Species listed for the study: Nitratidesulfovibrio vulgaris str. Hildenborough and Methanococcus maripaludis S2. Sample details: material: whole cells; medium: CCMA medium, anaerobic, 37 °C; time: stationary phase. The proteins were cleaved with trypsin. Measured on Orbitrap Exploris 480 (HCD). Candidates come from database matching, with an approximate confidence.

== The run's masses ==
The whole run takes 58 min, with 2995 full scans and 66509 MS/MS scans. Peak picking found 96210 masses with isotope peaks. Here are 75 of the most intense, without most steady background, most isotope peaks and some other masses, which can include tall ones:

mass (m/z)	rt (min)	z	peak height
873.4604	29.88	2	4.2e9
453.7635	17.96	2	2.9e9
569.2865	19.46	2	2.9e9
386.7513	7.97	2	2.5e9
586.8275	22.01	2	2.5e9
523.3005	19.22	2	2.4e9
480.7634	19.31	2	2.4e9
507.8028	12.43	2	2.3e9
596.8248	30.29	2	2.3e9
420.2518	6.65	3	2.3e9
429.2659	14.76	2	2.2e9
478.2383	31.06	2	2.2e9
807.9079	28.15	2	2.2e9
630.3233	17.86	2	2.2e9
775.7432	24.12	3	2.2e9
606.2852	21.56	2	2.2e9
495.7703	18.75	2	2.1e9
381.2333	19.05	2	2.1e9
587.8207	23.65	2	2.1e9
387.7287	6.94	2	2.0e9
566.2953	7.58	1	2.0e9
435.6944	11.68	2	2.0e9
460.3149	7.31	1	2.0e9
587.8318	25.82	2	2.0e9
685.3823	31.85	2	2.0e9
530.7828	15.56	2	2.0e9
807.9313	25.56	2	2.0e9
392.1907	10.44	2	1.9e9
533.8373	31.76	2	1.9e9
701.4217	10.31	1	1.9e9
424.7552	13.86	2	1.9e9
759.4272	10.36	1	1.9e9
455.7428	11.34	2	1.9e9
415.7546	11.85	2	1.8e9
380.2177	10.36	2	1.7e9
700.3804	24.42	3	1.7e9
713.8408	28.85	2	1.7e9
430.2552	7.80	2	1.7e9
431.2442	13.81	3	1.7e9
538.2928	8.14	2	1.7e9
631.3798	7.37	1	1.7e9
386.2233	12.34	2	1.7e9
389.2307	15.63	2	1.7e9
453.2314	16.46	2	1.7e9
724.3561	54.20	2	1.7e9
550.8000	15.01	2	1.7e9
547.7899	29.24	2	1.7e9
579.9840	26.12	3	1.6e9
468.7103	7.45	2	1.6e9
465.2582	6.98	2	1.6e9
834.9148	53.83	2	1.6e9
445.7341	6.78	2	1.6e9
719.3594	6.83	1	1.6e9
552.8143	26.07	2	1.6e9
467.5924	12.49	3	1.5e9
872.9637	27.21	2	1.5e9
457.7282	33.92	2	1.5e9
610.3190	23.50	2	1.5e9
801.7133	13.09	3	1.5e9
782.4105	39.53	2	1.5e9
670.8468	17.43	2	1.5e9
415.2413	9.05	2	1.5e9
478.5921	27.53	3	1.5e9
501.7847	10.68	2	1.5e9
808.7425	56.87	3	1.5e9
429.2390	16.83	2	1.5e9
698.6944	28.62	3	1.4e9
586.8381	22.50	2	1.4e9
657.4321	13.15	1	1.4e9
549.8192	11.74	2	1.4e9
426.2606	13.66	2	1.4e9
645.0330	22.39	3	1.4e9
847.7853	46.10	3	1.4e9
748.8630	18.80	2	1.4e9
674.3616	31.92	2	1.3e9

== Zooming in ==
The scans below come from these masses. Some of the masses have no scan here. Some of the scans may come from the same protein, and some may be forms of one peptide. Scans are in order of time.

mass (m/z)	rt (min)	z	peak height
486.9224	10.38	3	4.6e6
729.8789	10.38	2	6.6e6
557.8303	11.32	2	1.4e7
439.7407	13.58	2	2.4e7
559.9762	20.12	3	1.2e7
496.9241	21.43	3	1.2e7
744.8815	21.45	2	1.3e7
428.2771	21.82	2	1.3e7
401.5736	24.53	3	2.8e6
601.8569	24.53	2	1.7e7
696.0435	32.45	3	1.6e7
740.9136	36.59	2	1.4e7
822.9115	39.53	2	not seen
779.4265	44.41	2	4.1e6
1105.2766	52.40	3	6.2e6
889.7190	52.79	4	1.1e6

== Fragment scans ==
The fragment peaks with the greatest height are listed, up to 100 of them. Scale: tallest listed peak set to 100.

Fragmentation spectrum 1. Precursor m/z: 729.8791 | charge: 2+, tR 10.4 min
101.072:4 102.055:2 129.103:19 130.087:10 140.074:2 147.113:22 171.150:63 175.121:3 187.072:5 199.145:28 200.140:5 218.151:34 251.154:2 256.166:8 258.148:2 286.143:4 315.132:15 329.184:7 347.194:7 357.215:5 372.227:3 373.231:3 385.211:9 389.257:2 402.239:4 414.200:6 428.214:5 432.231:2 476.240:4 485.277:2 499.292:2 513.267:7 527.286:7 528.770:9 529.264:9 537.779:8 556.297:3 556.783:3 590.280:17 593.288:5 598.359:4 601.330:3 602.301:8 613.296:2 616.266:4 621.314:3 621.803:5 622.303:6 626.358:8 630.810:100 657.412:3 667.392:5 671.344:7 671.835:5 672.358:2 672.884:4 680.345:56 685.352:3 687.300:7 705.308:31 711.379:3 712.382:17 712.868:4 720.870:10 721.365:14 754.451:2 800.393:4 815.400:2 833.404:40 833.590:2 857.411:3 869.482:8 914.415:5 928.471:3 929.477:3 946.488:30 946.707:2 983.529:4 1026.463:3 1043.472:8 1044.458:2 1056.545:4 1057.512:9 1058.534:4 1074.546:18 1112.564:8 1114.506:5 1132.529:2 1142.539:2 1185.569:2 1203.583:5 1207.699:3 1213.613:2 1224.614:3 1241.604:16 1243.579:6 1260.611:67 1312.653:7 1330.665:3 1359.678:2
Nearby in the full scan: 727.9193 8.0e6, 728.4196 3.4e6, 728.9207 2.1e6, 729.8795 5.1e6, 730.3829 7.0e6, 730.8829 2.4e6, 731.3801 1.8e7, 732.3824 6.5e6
Peak labels:
imm(Q) 101.072
imm(E) 102.055
y1-H2O 129.103
y1-NH3 130.087
y1 147.113
a2 171.150
internal GE 187.072
b2 199.145
y2-H2O 200.140
y2 218.151
b3 256.166
internal VGE 286.143
internal GEQ 315.132
y3-H2O 329.184
y3 347.194
a4 357.215
b4 385.211
internal VGEQ 414.200
internal GEQL 428.214
y4 476.240
a5 485.277
internal EQLK 499.292
b5 513.267
y9-H2O 2+ 528.770
y9-NH3 2+ 529.264
y9 2+ 537.779
b10 2+ 556.783
y5 590.280
y10-H2O 2+ 593.288
a6 598.359
y10 2+ 602.301
b11 2+ 621.314
y11-H2O 2+ 621.803
y11-NH3 2+ 622.303
b6 626.358
y11 2+ 630.810
y12-H2O 2+ 671.344
y12-NH3 2+ 671.835
y12 2+ 680.345
y6-H2O 687.300
y6 705.308
precursor-H2O 2+ 720.870
precursor-NH3 2+ 721.365
b7 754.451
y7-H2O 815.400
y7 833.404
b8 869.482
y8-H2O 928.471
y8-H2O M+1 929.477
y8 946.488
b9 983.529
y9-H2O 1056.545
y9-NH3 1057.512
y9 1074.546
b10 1112.564
y10-H2O 1185.569
y10 1203.583
a11 1213.613
b11 1241.604
y11-NH3 1243.579
y11 1260.611
b12 1312.653
y12 1359.678
Best match: VVGEQLKDNEEAK
Assignment confidence: secure, 99%
Alternatives: nothing close

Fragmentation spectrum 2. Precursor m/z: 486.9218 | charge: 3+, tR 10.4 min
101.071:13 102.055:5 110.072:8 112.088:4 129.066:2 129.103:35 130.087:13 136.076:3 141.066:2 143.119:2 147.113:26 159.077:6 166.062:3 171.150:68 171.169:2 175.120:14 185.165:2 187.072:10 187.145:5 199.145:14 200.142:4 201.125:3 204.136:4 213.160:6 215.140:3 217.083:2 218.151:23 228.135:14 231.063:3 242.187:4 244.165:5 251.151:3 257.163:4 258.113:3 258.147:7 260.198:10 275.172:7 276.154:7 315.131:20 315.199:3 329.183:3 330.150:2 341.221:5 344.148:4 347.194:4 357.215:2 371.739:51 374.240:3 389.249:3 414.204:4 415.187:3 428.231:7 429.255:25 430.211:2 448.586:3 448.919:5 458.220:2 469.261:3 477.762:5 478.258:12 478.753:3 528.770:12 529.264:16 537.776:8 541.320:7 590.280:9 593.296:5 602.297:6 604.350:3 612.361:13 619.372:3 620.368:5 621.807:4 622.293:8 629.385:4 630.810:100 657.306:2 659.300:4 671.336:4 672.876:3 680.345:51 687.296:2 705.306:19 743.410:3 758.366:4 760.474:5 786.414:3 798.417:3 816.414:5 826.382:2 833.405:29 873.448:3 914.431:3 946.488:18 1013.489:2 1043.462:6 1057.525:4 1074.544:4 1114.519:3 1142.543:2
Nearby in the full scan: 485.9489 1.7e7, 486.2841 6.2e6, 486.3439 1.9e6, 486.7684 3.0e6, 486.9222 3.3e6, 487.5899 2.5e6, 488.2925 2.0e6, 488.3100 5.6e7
The same neutral mass as scan 1, in a different charge state and at about the same time. Recurring here: scan 1's y6, y7, y8, y9, y9 2+, y10 2+, y11 2+ and y12 2+.
Peak labels:
imm(Q) 101.071
imm(E) 102.055
y1-H2O 129.103
y1-NH3 130.087
y1 147.113
internal GE-CO 159.077
a2 171.150
internal GE 187.072
b2 199.145
y2-NH3 201.125
y2 218.151
internal LK 242.187
internal GEQ 315.131
y3-H2O 329.183
y6-H2O 2+ 344.148
y3 347.194
internal LKD 357.215
y9-H2O 2+ 528.770
y9-NH3 2+ 529.264
y9 2+ 537.776
y5 590.280
y10-H2O 2+ 593.296
y10 2+ 602.297
y11-H2O 2+ 621.807
y11-NH3 2+ 622.293
y11 2+ 630.810
y12-H2O 2+ 671.336
y12 2+ 680.345
y6-H2O 687.296
y6 705.306
y7 833.405
y8 946.488
y9-NH3 1057.525
y9 1074.544
Best match: VVGEQLKDNEEAK
Assignment confidence: secure, 99%
Alternatives: nothing close

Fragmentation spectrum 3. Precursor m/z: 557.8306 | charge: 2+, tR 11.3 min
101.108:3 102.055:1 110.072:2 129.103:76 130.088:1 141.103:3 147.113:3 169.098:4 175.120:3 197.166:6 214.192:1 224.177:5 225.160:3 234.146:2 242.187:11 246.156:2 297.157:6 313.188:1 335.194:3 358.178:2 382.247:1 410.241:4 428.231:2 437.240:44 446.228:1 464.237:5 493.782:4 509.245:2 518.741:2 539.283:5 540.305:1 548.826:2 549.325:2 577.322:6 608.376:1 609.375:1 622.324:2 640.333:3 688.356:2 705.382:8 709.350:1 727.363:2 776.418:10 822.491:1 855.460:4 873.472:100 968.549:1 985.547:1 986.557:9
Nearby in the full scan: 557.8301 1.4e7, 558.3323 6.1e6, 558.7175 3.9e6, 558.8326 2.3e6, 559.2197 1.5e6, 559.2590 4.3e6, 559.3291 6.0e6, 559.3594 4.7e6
Peak labels:
a1 101.108
imm(E) 102.055
y1-H2O 129.103
y1-NH3 130.088
internal PA-CO 141.103
y1 147.113
internal PA 169.098
a2 214.192
b2-H2O 224.177
b2-NH3 225.160
y2 234.146
b2 242.187
internal PAQ 297.157
internal AQI 313.188
y3 335.194
internal LPAQ 410.241
y8-H2O 2+ 428.231
y8 2+ 437.240
y4-H2O 446.228
y4 464.237
y9 2+ 493.782
internal PAQIE 539.283
precursor-H2O 2+ 548.826
precursor-H2O 2+ M+1 549.325
y5 577.322
internal PAQIET 640.333
y6-NH3 688.356
y6 705.382
y7 776.418
y8-H2O 855.460
y8 873.472
b9 968.549
y9 986.557
Best match: KLPAQIETSK
Assignment confidence: secure, 99%
Alternatives: nothing close

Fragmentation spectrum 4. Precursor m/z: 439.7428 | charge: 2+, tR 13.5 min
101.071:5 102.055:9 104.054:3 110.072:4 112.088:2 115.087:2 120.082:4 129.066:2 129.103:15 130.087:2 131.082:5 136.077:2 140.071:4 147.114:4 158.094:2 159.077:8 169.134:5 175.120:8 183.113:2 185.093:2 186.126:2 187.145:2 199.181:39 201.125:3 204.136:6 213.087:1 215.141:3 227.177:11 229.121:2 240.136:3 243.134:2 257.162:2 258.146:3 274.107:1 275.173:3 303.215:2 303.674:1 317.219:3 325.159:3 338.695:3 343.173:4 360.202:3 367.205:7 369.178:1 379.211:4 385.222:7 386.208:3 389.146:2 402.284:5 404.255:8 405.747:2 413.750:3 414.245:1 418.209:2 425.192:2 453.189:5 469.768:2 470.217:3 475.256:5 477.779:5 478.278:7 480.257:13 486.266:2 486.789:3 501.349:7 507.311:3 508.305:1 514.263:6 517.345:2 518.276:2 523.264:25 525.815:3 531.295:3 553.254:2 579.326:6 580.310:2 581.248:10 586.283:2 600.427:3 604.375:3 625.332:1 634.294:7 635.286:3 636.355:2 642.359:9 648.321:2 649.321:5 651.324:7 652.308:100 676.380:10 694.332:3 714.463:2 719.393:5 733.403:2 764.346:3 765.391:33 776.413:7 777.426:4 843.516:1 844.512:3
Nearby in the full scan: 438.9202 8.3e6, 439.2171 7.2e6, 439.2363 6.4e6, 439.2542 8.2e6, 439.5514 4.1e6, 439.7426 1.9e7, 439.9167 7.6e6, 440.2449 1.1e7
Peak labels:
imm(E) 102.055
imm(R-NH3) 112.088
imm(Y) 136.077
y1-NH3 158.094
y1 175.120
a2 199.181
internal IE-CO 215.141
b2 227.177
internal IE 243.134
y3-NH3 343.173
y3 360.202
y4 523.264
y5-H2O 634.294
y5-NH3 635.286
y5 652.308
y6 765.391
Best match: IIEYNAR
Assignment confidence: secure, 98%
Alternatives: nothing close
Likely interfering peptide: TGDSISIGK (2+), giving y1 147.114, b2 159.077, y2 204.136, b3 274.107, y3 317.219, y4 404.255, y7 719.393, y8 776.413

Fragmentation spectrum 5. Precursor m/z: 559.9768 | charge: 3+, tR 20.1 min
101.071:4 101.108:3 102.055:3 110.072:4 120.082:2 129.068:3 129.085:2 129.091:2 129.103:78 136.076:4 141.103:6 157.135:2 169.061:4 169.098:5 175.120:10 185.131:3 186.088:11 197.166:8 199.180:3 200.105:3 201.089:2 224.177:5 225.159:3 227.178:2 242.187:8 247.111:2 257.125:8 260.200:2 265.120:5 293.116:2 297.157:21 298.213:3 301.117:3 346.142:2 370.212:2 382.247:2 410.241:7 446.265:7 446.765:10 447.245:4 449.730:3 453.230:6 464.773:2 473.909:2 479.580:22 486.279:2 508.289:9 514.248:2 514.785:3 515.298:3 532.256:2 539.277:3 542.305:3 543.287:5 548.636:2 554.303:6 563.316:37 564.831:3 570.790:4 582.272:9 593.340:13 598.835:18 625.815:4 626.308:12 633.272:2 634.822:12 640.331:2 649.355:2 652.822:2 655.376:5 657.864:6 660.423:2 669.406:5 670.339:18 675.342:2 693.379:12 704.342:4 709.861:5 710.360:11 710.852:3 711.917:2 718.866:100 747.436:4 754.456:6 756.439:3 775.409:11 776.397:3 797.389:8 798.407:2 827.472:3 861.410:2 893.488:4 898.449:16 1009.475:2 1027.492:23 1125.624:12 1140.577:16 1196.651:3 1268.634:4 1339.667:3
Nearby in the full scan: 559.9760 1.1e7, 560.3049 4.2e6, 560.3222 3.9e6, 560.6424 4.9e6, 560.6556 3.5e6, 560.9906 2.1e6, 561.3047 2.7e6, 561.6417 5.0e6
Against scan 3, this peptide measures about 563.26 Da heavier. The peaks in common include scan 3's b2. Moved by the same mass: scan 3's y3 to 898.449 (y7 here), y4 to 1027.492 (y8 here), y5 to 1140.577 (y9 here), y6 to 1268.634 (y10 here), y7 to 1339.667 (y11 here).
Peak labels:
imm(Q) 101.071
a1 101.108
imm(E) 102.055
imm(F) 120.082
internal PA-CO 141.103
internal PA 169.098
y1 175.120
internal AQ 200.105
b2-H2O 224.177
b2-NH3 225.159
b2 242.187
internal PAQ 297.157
internal LPAQ 410.241
y7 2+ 449.730
y3 453.230
y12 3+ 479.580
y8 2+ 514.248
precursor-NH3 3+ 554.303
y9 2+ 570.790
y4 582.272
y10-H2O 2+ 625.815
y10-NH3 2+ 626.308
y10 2+ 634.822
internal PAQIET 640.331
y11 2+ 670.339
y12-H2O 2+ 709.861
y12 2+ 718.866
y13 2+ 775.409
y7 898.449
y8-H2O 1009.475
y8 1027.492
y9 1140.577
y10 1268.634
y11 1339.667
Best match: KLPAQIETSKEFMR
Assignment confidence: secure, 99%
Alternatives: nothing close
Likely interfering peptide: GQALIAPGSSHMLLKR (3+), giving b2 186.088, b3 257.125, b4 370.212, y5 660.423, y10 1125.624

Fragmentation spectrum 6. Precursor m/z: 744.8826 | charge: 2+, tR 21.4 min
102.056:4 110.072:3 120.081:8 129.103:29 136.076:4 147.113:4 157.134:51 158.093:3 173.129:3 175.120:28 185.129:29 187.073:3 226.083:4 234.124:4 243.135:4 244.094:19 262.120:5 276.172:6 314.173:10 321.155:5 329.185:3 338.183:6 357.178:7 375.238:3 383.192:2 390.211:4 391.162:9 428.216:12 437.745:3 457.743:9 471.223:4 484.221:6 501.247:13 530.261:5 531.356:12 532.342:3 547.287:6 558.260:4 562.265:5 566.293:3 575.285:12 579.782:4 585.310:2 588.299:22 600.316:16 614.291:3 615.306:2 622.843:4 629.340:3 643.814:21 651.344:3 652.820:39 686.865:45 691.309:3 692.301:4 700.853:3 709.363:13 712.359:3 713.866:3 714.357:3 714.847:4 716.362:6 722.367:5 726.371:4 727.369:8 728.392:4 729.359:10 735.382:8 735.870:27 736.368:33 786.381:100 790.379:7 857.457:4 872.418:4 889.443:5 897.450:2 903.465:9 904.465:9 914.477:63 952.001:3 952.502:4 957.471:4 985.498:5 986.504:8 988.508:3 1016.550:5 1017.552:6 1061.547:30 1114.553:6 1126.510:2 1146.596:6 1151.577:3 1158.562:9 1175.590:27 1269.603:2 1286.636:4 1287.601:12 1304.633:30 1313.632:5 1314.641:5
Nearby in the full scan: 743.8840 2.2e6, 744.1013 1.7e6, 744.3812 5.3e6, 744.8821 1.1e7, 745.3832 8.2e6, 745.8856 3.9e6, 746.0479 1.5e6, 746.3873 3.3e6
Peak labels:
imm(E) 102.056
imm(F) 120.081
imm(Y) 136.076
a2 157.134
y1-NH3 158.093
y1 175.120
b2 185.129
internal GE 187.073
internal EN-H2O 226.083
internal NF-CO 234.124
internal IE 243.135
internal EN 244.094
internal NF 262.120
internal FK 276.172
b3 314.173
y2-NH3 321.155
y2 338.183
internal IEN 357.178
internal ENF 391.162
b4 428.216
y7 2+ 457.743
y3-NH3 484.221
y3 501.247
a5 547.287
b5-NH3 558.260
b5 575.285
y9-NH3 2+ 579.782
y9 2+ 588.299
y4 600.316
y10-H2O 2+ 643.814
y10 2+ 652.820
y11-NH3 2+ 700.853
y11 2+ 709.363
y5 729.359
precursor-H2O 2+ 735.870
precursor-NH3 2+ 736.368
y6 786.381
b8-NH3 872.418
b8 889.443
y7-NH3 897.450
y7 914.477
b9 988.508
y8 1061.547
b10 1151.577
y9-NH3 1158.562
y9 1175.590
y10-NH3 1287.601
y10 1304.633
b11 1314.641
Best match: AIENFKGEVYYR
Assignment confidence: secure, 99%
Alternatives: nothing close

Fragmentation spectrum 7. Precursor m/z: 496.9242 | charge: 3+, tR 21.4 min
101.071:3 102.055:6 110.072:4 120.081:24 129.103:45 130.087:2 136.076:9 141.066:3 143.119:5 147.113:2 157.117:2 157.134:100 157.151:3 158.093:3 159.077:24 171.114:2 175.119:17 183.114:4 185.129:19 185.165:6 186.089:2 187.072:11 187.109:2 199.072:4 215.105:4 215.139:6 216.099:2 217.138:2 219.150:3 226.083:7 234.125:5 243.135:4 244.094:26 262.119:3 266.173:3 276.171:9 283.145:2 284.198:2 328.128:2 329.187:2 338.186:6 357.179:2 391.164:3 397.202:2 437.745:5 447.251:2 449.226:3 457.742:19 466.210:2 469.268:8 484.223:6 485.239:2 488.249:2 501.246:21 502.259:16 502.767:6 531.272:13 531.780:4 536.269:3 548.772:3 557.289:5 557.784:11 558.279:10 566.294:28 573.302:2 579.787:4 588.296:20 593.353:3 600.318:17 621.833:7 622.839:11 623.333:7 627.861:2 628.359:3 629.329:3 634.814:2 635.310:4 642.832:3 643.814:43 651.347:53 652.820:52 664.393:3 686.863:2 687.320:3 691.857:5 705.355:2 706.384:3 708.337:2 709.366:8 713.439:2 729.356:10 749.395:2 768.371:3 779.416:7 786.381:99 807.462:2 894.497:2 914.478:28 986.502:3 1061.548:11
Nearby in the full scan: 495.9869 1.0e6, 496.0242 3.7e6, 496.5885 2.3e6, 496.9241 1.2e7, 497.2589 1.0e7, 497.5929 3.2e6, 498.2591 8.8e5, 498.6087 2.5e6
The same neutral mass as scan 6, at another charge and at about the same time. The peaks in common include scan 6's y5, y6, y7, y7 2+, y8, y9 2+, y10 2+ and y11 2+.
Peak labels:
imm(E) 102.055
imm(F) 120.081
imm(Y) 136.076
a2 157.134
y1-NH3 158.093
internal GE-CO 159.077
y1 175.119
b2 185.129
internal GE 187.072
internal IE-CO 215.139
internal EN-CO 216.099
internal EN-H2O 226.083
internal NF-CO 234.125
internal IE 243.135
internal EN 244.094
internal NF 262.119
internal FK 276.171
y2 338.186
internal IEN 357.179
internal ENF 391.164
y7-NH3 2+ 449.226
y7 2+ 457.742
y3-NH3 484.223
y3 501.246
y8 2+ 531.272
y9-NH3 2+ 579.787
y9 2+ 588.296
y4 600.318
y10-H2O 2+ 643.814
y10 2+ 652.820
y11 2+ 709.366
y5 729.356
y6-H2O 768.371
y6 786.381
y7 914.478
y8 1061.548
Best match: AIENFKGEVYYR
Assignment confidence: secure, 99%
Alternatives: nothing close

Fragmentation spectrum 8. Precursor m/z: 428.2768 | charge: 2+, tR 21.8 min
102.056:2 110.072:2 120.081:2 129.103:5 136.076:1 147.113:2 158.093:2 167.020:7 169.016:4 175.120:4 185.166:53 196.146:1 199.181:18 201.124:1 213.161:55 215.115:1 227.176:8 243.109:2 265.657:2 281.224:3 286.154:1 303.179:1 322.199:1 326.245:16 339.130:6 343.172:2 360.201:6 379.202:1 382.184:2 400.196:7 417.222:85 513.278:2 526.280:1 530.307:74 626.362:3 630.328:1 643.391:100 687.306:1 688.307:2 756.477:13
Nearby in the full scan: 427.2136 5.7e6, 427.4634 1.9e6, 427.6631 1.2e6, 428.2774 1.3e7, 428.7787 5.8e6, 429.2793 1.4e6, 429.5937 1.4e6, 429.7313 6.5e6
Peak labels:
y1-NH3 158.093
y1 175.120
a2 185.166
internal LL-CO 199.181
b2 213.161
internal LL 227.176
internal GGGA 243.109
y6 2+ 265.657
y3-NH3 286.154
y3 303.179
y7 2+ 322.199
b3 326.245
y4-NH3 343.172
y4 360.201
y5-NH3 400.196
y5 417.222
y6-NH3 513.278
y6 530.307
y7-NH3 626.362
y7 643.391
y8 756.477
Best match: VLLIGGGAR
Assignment confidence: secure, 99%
Alternatives: nothing close

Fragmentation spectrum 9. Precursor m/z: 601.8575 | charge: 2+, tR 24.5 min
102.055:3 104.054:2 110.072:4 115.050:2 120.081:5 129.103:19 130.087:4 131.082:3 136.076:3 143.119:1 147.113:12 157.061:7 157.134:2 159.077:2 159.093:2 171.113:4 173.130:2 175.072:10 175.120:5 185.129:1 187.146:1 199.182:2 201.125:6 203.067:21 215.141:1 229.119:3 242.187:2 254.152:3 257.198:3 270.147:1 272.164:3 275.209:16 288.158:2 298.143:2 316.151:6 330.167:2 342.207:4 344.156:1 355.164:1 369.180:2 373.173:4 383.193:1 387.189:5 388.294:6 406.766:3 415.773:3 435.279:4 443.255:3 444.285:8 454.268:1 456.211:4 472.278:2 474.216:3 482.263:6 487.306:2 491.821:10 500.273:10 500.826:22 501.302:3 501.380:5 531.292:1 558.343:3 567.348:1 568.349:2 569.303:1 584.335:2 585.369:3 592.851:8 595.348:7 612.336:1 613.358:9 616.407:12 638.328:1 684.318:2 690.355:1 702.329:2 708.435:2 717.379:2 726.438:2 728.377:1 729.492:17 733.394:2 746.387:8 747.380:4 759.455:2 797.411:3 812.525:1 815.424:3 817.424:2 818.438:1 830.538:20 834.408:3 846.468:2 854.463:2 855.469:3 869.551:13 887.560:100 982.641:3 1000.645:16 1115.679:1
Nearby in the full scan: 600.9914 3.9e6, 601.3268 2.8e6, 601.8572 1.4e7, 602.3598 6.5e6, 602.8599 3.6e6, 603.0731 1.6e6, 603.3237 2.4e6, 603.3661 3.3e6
Peak labels:
y1-H2O 129.103
y1-NH3 130.087
internal GT-CO 131.082
internal IG-CO 143.119
y1 147.113
internal GT 159.077
internal IG 171.113
a2 175.072
internal TL-CO 187.146
internal DI-CO 201.125
b2 203.067
internal TL 215.141
internal DI 229.119
internal IK 242.187
internal IGT-H2O 254.152
y2-H2O 257.198
internal IGT 272.164
y2 275.209
a3 288.158
b3-H2O 298.143
b3 316.151
internal TLD 330.167
b4-H2O 355.164
b4 373.173
internal DIGT 387.189
y3 388.294
y7-H2O 2+ 406.766
y7 2+ 415.773
y8-H2O 2+ 435.279
internal TLDL 443.255
y8 2+ 444.285
b5-H2O 456.211
y9-H2O 2+ 491.821
y9 2+ 500.826
y4 501.380
y10 2+ 558.343
precursor-H2O 2+ 592.851
y5 616.407
b7-H2O 684.318
b7 702.329
y6 729.492
b8-H2O 797.411
y7-H2O 812.525
b8 815.424
y7 830.538
y8-H2O 869.551
y8 887.560
y9-H2O 982.641
y9 1000.645
y10 1115.679
Best match: SDIGTLDLIKK
Assignment confidence: secure, 99%
Alternatives: nothing close

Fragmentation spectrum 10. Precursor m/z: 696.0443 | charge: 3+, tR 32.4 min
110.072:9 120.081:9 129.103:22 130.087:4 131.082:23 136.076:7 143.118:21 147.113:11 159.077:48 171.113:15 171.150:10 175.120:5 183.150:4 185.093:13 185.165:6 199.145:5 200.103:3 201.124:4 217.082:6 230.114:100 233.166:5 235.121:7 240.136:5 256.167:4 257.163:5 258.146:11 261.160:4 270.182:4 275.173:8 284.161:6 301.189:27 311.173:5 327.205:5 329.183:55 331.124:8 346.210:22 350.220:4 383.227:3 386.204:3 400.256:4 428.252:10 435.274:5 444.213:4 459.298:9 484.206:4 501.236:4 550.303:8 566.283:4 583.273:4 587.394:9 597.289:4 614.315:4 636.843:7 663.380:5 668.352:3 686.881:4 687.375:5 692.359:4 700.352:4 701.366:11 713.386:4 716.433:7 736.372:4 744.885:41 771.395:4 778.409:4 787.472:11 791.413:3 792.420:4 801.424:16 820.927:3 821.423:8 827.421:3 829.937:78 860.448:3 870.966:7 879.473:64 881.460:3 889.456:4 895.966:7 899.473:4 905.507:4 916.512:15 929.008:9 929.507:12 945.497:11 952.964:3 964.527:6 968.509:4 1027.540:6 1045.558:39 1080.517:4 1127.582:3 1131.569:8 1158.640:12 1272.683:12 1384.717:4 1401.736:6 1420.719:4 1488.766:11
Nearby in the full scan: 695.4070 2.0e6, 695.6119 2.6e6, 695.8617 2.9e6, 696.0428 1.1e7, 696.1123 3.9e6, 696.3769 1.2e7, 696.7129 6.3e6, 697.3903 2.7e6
Peak labels:
y1-H2O 129.103
y1-NH3 130.087
a2 131.082
internal AV-CO 143.118
y1 147.113
b2 159.077
internal AV 171.113
internal VV-CO 171.150
internal VV 199.145
internal AQ 200.103
internal IS 201.124
internal SE 217.082
b3 230.114
internal VVG 256.167
y2-H2O 257.163
y2-NH3 258.146
internal AVV 270.182
y2 275.173
a4 301.189
b4-H2O 311.173
internal AVVG 327.205
b4 329.183
internal SEN 331.124
y3 346.210
a5 400.256
b5 428.252
internal ISEN 444.213
y4 459.298
y5 587.394
y11 2+ 636.843
y12-H2O 2+ 692.359
y12 2+ 701.366
y6 716.433
y13-NH3 2+ 736.372
y13 2+ 744.885
y7 787.472
y14-H2O 2+ 792.420
y14 2+ 801.424
y15-H2O 2+ 820.927
y15-NH3 2+ 821.423
y15 2+ 829.937
b17 2+ 870.966
y16 2+ 879.473
y8 916.512
y17 2+ 929.008
y17 2+ M+1 929.507
y18 2+ 964.527
y9-H2O 1027.540
y9 1045.558
y10 1158.640
y11 1272.683
y12 1401.736
y13 1488.766
Best match: SAAVVGISENIEEAEKIAQK
Assignment confidence: secure, 99%
Alternatives: nothing close
Likely interfering peptide: VLHTGDFKIDPHPLEGSGTDLDLFR (4+), giving y1 175.120, b3 350.220, y3 435.274, y4 550.303, y5 663.380, y6 778.409

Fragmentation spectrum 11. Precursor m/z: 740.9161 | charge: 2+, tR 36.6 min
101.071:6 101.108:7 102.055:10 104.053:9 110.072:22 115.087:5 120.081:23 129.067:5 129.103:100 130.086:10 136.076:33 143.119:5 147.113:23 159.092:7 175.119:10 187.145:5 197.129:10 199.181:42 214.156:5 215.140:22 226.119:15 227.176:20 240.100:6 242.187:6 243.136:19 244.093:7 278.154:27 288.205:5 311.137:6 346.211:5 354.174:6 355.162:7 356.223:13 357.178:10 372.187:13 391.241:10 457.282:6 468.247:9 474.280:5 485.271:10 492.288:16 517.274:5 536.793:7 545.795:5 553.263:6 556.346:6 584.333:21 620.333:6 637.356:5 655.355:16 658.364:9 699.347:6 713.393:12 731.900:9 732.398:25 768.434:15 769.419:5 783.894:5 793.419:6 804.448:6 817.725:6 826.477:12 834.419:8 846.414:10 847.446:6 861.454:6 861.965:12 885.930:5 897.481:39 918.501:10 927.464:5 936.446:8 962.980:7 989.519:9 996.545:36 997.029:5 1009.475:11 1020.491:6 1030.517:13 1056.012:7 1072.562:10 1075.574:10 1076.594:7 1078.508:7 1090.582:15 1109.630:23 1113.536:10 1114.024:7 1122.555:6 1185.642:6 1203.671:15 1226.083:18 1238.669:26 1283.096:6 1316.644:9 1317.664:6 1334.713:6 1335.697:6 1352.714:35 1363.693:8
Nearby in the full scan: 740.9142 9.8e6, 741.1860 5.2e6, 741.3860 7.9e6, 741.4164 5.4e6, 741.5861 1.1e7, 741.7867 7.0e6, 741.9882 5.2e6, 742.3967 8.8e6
Peak labels:
a1 101.108
imm(E) 102.055
imm(M) 104.053
y1-H2O 129.103
y1-NH3 130.086
imm(Y) 136.076
y1 147.113
internal TL-CO 187.145
internal TL-H2O 197.129
internal TL 215.140
b2-NH3 226.119
internal EL 243.136
internal NE 244.093
y2 278.154
b3-H2O 354.174
b3-NH3 355.162
internal NEL 357.178
b3 372.187
y3 391.241
a4 457.282
b4-NH3 468.247
y4-H2O 474.280
b4 485.271
y4 492.288
b9-H2O 2+ 536.793
b9 2+ 545.795
a5 556.346
b5 584.333
y5 655.355
b6 713.393
precursor-H2O 2+ 731.900
precursor-NH3 2+ 732.398
y6 768.434
b7 826.477
y7 897.481
b8 989.519
y8 996.545
b9-H2O 1072.562
b9 1090.582
y9 1109.630
b10-H2O 1185.642
b10 1203.671
y10 1238.669
b11-NH3 1317.664
b11 1334.713
y11-NH3 1335.697
y11 1352.714
Best match: KNELVELYTLMK
Assignment confidence: uncertain, 50%
Alternatives: KNELVEIYTLMK (uncertain, 50%)
The I/L forms fit the peaks equally well.
Likely interfering peptide: ILELEQAVIKNPQDADAWTHLGHLYFDTHQAK (5+), giving b2 227.176, y3 346.211, y6 699.347, y7 846.414, y8 1009.475, y9 1122.555, y11 1316.644

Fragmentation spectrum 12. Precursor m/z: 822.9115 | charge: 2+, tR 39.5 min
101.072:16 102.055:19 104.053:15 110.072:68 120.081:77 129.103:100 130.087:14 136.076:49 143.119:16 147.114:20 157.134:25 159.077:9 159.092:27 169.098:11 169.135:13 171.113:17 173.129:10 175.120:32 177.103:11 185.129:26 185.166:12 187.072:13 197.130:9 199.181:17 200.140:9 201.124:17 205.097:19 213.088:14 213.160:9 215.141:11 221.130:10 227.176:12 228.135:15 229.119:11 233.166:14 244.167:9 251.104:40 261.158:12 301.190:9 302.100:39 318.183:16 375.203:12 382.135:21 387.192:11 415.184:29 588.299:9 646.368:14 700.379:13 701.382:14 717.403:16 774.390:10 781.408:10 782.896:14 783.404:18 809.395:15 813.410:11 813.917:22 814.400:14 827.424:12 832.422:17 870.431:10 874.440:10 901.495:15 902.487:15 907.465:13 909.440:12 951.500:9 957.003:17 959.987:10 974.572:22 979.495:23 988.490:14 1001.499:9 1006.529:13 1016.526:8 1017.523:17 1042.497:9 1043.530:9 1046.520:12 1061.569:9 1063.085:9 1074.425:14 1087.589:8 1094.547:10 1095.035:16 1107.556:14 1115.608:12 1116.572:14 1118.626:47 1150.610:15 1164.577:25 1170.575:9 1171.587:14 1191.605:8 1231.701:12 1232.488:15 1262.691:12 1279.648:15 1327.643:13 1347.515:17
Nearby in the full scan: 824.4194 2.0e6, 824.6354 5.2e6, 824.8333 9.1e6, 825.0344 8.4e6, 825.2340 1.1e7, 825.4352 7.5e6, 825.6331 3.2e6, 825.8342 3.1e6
Peak labels:
imm(Q) 101.072
imm(M) 104.053
imm(F) 120.081
y1-H2O 129.103
y1-NH3 130.087
imm(Y) 136.076
y1 147.114
a2 177.103
b2 205.097
y2 244.167
y3 301.190
b3 318.183
y6 588.299
y7 701.382
precursor-H2O 2+ 813.917
precursor-NH3 2+ 814.400
y8 832.422
y9 979.495
y10 1107.556
y11 1164.577
y12 1327.643
Best match: GFLYGQFMLTADGPK
Assignment confidence: secure, 99%
Alternatives: nothing close
Likely interfering peptide: DADLIGSPYQLVLGGK (2+), giving b2 187.072, y3 261.158, b3 302.100, b4 415.184, y9 974.572, y11 1118.626, y12 1231.701

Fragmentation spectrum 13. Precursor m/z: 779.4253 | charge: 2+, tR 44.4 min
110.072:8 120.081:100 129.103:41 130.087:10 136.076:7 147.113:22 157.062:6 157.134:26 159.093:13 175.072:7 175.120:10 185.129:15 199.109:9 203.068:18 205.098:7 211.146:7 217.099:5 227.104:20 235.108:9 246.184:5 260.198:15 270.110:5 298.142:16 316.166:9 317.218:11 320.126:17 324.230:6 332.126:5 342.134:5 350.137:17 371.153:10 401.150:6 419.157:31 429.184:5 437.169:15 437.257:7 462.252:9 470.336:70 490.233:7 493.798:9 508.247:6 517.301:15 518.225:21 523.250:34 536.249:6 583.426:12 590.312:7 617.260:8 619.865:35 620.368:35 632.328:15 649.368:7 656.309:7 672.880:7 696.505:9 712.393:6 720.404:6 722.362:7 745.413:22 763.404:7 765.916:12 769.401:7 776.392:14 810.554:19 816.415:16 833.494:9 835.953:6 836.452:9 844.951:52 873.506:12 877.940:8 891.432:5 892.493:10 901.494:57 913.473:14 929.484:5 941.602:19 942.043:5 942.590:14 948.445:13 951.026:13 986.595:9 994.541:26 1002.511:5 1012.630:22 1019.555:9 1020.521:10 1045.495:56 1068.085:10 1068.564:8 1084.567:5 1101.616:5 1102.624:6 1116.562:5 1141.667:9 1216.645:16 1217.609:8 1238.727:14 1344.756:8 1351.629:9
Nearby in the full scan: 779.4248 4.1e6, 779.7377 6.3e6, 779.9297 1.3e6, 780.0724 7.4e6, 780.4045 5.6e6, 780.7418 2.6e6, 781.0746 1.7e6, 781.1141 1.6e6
Peak labels:
imm(F) 120.081
y1-H2O 129.103
y1-NH3 130.087
y1 147.113
b2 205.098
y2 260.198
internal GDP 270.110
internal PEA 298.142
b3 320.126
internal LLP 324.230
internal EAM 332.126
internal PEAM 429.184
y4 470.336
y5 583.426
b6 617.260
y11 2+ 619.865
y11 2+ M+1 620.368
internal PEAMNL 656.309
y6 696.505
y7 810.554
y9 1012.630
y10 1141.667
y11 1238.727
Best match: FGDPEAMNLLPILK
Assignment confidence: secure, 99%
Alternatives: nothing close
Likely interfering peptide: SDFSVIGTWKDDIKIDAEAVK (3+), giving b2 203.068, y2 246.184, y3 317.218, b3 350.137, b4 437.169, y5 517.301, y6 632.328, y7 745.413, y8 873.506, y9 986.595, y10 1101.616, y11 1216.645, b12 1351.629

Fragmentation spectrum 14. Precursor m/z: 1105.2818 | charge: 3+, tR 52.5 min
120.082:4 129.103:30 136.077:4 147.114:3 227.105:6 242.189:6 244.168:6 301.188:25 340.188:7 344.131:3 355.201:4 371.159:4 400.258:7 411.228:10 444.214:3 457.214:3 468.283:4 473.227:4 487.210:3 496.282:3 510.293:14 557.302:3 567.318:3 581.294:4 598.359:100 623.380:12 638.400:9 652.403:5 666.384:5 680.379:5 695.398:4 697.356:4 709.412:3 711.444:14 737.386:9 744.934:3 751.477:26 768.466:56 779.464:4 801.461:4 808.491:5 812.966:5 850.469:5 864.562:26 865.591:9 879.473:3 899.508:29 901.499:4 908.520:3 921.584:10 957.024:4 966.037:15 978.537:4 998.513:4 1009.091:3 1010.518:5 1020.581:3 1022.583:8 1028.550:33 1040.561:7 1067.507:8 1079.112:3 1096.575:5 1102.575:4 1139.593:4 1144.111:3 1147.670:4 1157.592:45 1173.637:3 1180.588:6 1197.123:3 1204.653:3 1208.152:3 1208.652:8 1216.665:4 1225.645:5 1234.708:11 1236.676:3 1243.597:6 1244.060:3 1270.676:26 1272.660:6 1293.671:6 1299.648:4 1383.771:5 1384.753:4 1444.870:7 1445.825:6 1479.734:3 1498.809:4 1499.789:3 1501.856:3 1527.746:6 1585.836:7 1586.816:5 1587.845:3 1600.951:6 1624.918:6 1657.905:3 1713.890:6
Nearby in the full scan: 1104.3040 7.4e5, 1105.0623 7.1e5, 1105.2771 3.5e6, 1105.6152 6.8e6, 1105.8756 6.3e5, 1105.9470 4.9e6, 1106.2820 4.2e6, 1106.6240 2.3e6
Peak labels:
y1-H2O 129.103
y1 147.114
internal PE 227.105
b2 242.189
y2 244.168
y3 301.188
internal PEI 340.188
internal KPE 355.201
internal GPES 371.159
y4 400.258
internal PEIA 411.228
b4 468.283
internal PEIAV 510.293
internal PESPLG 581.294
y6 598.359
internal PEIAVI 623.380
b6 652.403
b13 2+ 666.384
y7 711.444
b7 751.477
y8 768.466
b8 864.562
y9 899.508
b19 2+ 908.520
b9 921.584
b20-H2O 2+ 957.024
b20 2+ 966.037
b21 2+ 1022.583
y10 1028.550
y21 2+ 1040.561
b22 2+ 1079.112
y11-H2O 1139.593
b11 1147.670
y11 1157.592
y24 2+ 1197.123
b24 2+ 1208.152
b24 2+ M+1 1208.652
y25 2+ 1225.645
b12 1234.708
y12 1270.676
b26-NH3 2+ 1293.671
y13 1383.771
b14 1444.870
y14 1498.809
b15 1501.856
y15 1585.836
b16 1600.951
y17 1713.890
Best match: IKPEIAVIGPESPLGVGASDLLEEMGIPTVGPK
Assignment confidence: secure, 99%
Alternatives: nothing close

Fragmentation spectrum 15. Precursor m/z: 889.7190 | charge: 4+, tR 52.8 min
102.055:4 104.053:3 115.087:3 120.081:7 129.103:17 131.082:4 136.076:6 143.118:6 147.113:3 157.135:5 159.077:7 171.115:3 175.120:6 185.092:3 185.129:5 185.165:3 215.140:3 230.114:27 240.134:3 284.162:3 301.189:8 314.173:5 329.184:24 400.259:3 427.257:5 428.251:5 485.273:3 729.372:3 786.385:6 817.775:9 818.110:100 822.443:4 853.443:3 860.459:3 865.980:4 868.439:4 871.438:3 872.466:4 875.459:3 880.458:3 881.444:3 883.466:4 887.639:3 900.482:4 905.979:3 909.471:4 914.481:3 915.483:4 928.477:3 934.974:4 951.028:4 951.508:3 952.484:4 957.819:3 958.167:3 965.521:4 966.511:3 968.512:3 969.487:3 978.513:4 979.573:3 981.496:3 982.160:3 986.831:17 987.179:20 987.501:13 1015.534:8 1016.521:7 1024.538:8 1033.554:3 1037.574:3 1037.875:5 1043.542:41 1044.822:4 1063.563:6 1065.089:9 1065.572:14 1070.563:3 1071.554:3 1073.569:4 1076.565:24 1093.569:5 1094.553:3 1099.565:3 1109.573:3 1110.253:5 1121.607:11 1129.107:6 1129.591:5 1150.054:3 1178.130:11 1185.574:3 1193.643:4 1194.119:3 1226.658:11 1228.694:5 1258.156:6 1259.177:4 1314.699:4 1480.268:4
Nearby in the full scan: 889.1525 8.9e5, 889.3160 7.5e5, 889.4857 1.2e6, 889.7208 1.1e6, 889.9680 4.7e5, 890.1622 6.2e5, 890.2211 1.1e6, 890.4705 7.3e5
Compared with scan 10, the neutral mass is about 1469.74 Da heavier. Shared peaks include that scan's b2, b3, b4 and b5.
Peak labels:
imm(E) 102.055
imm(F) 120.081
a2 131.082
imm(Y) 136.076
b2 159.077
y1 175.120
b3 230.114
a4 301.189
internal AIE 314.173
b4 329.184
a5 400.259
b5 428.251
b6 485.273
y6 786.385
b25 3+ 881.444
a10 900.482
y7 914.481
y7 M+1 915.483
b10 928.477
y24 3+ 957.819
y25 3+ 986.831
y26 3+ 1024.538
y27 3+ 1043.542
b30 3+ 1073.569
y28 3+ 1076.565
y18 2+ 1093.569
y29 3+ 1109.573
y19 2+ 1129.107
y20 2+ 1193.643
y21 2+ 1258.156
y22 2+ 1314.699
Best match: SAAVVGISENIEEAEKIAQKAIENFKGEVYYR
Assignment confidence: secure, 99%
Alternatives: nothing close

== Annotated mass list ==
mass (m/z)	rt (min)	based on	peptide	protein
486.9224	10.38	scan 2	VVGEQLKDNEEAK	purD
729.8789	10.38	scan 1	VVGEQLKDNEEAK	purD
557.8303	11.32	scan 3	KLPAQIETSK	purD
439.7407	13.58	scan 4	IIEYNAR	purD
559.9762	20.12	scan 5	KLPAQIETSKEFMR	purD
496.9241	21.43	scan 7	AIENFKGEVYYR	purD
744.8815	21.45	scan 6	AIENFKGEVYYR	purD
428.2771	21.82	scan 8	VLLIGGGAR	purD
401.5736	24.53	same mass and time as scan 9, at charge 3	SDIGTLDLIKK	purD
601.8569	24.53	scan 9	SDIGTLDLIKK	purD
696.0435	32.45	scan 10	SAAVVGISENIEEAEKIAQK	purD
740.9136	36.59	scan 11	KNELVELYTLMK (I or L uncertain)	purD
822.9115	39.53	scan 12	GFLYGQFMLTADGPK	purD
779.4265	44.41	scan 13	FGDPEAMNLLPILK	purD
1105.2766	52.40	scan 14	IKPEIAVIGPESPLGVGASDLLEEMGIPTVGPK	purD
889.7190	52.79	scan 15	SAAVVGISENIEEAEKIAQKAIENFKGEVYYR	purD

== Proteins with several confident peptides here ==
- Scans 1, 2, 3, 4, 5, 6, 7, 8, 9, 10, 11, 12, 13, 14 and 15: 13 peptides of Phosphoribosylamine--glycine ligase (purD, Q6M079, Methanococcus maripaludis). These scans cover residues 3-11, 21-32, 63-109, 162-174, 277-312 and 392-434 of its 444 residues.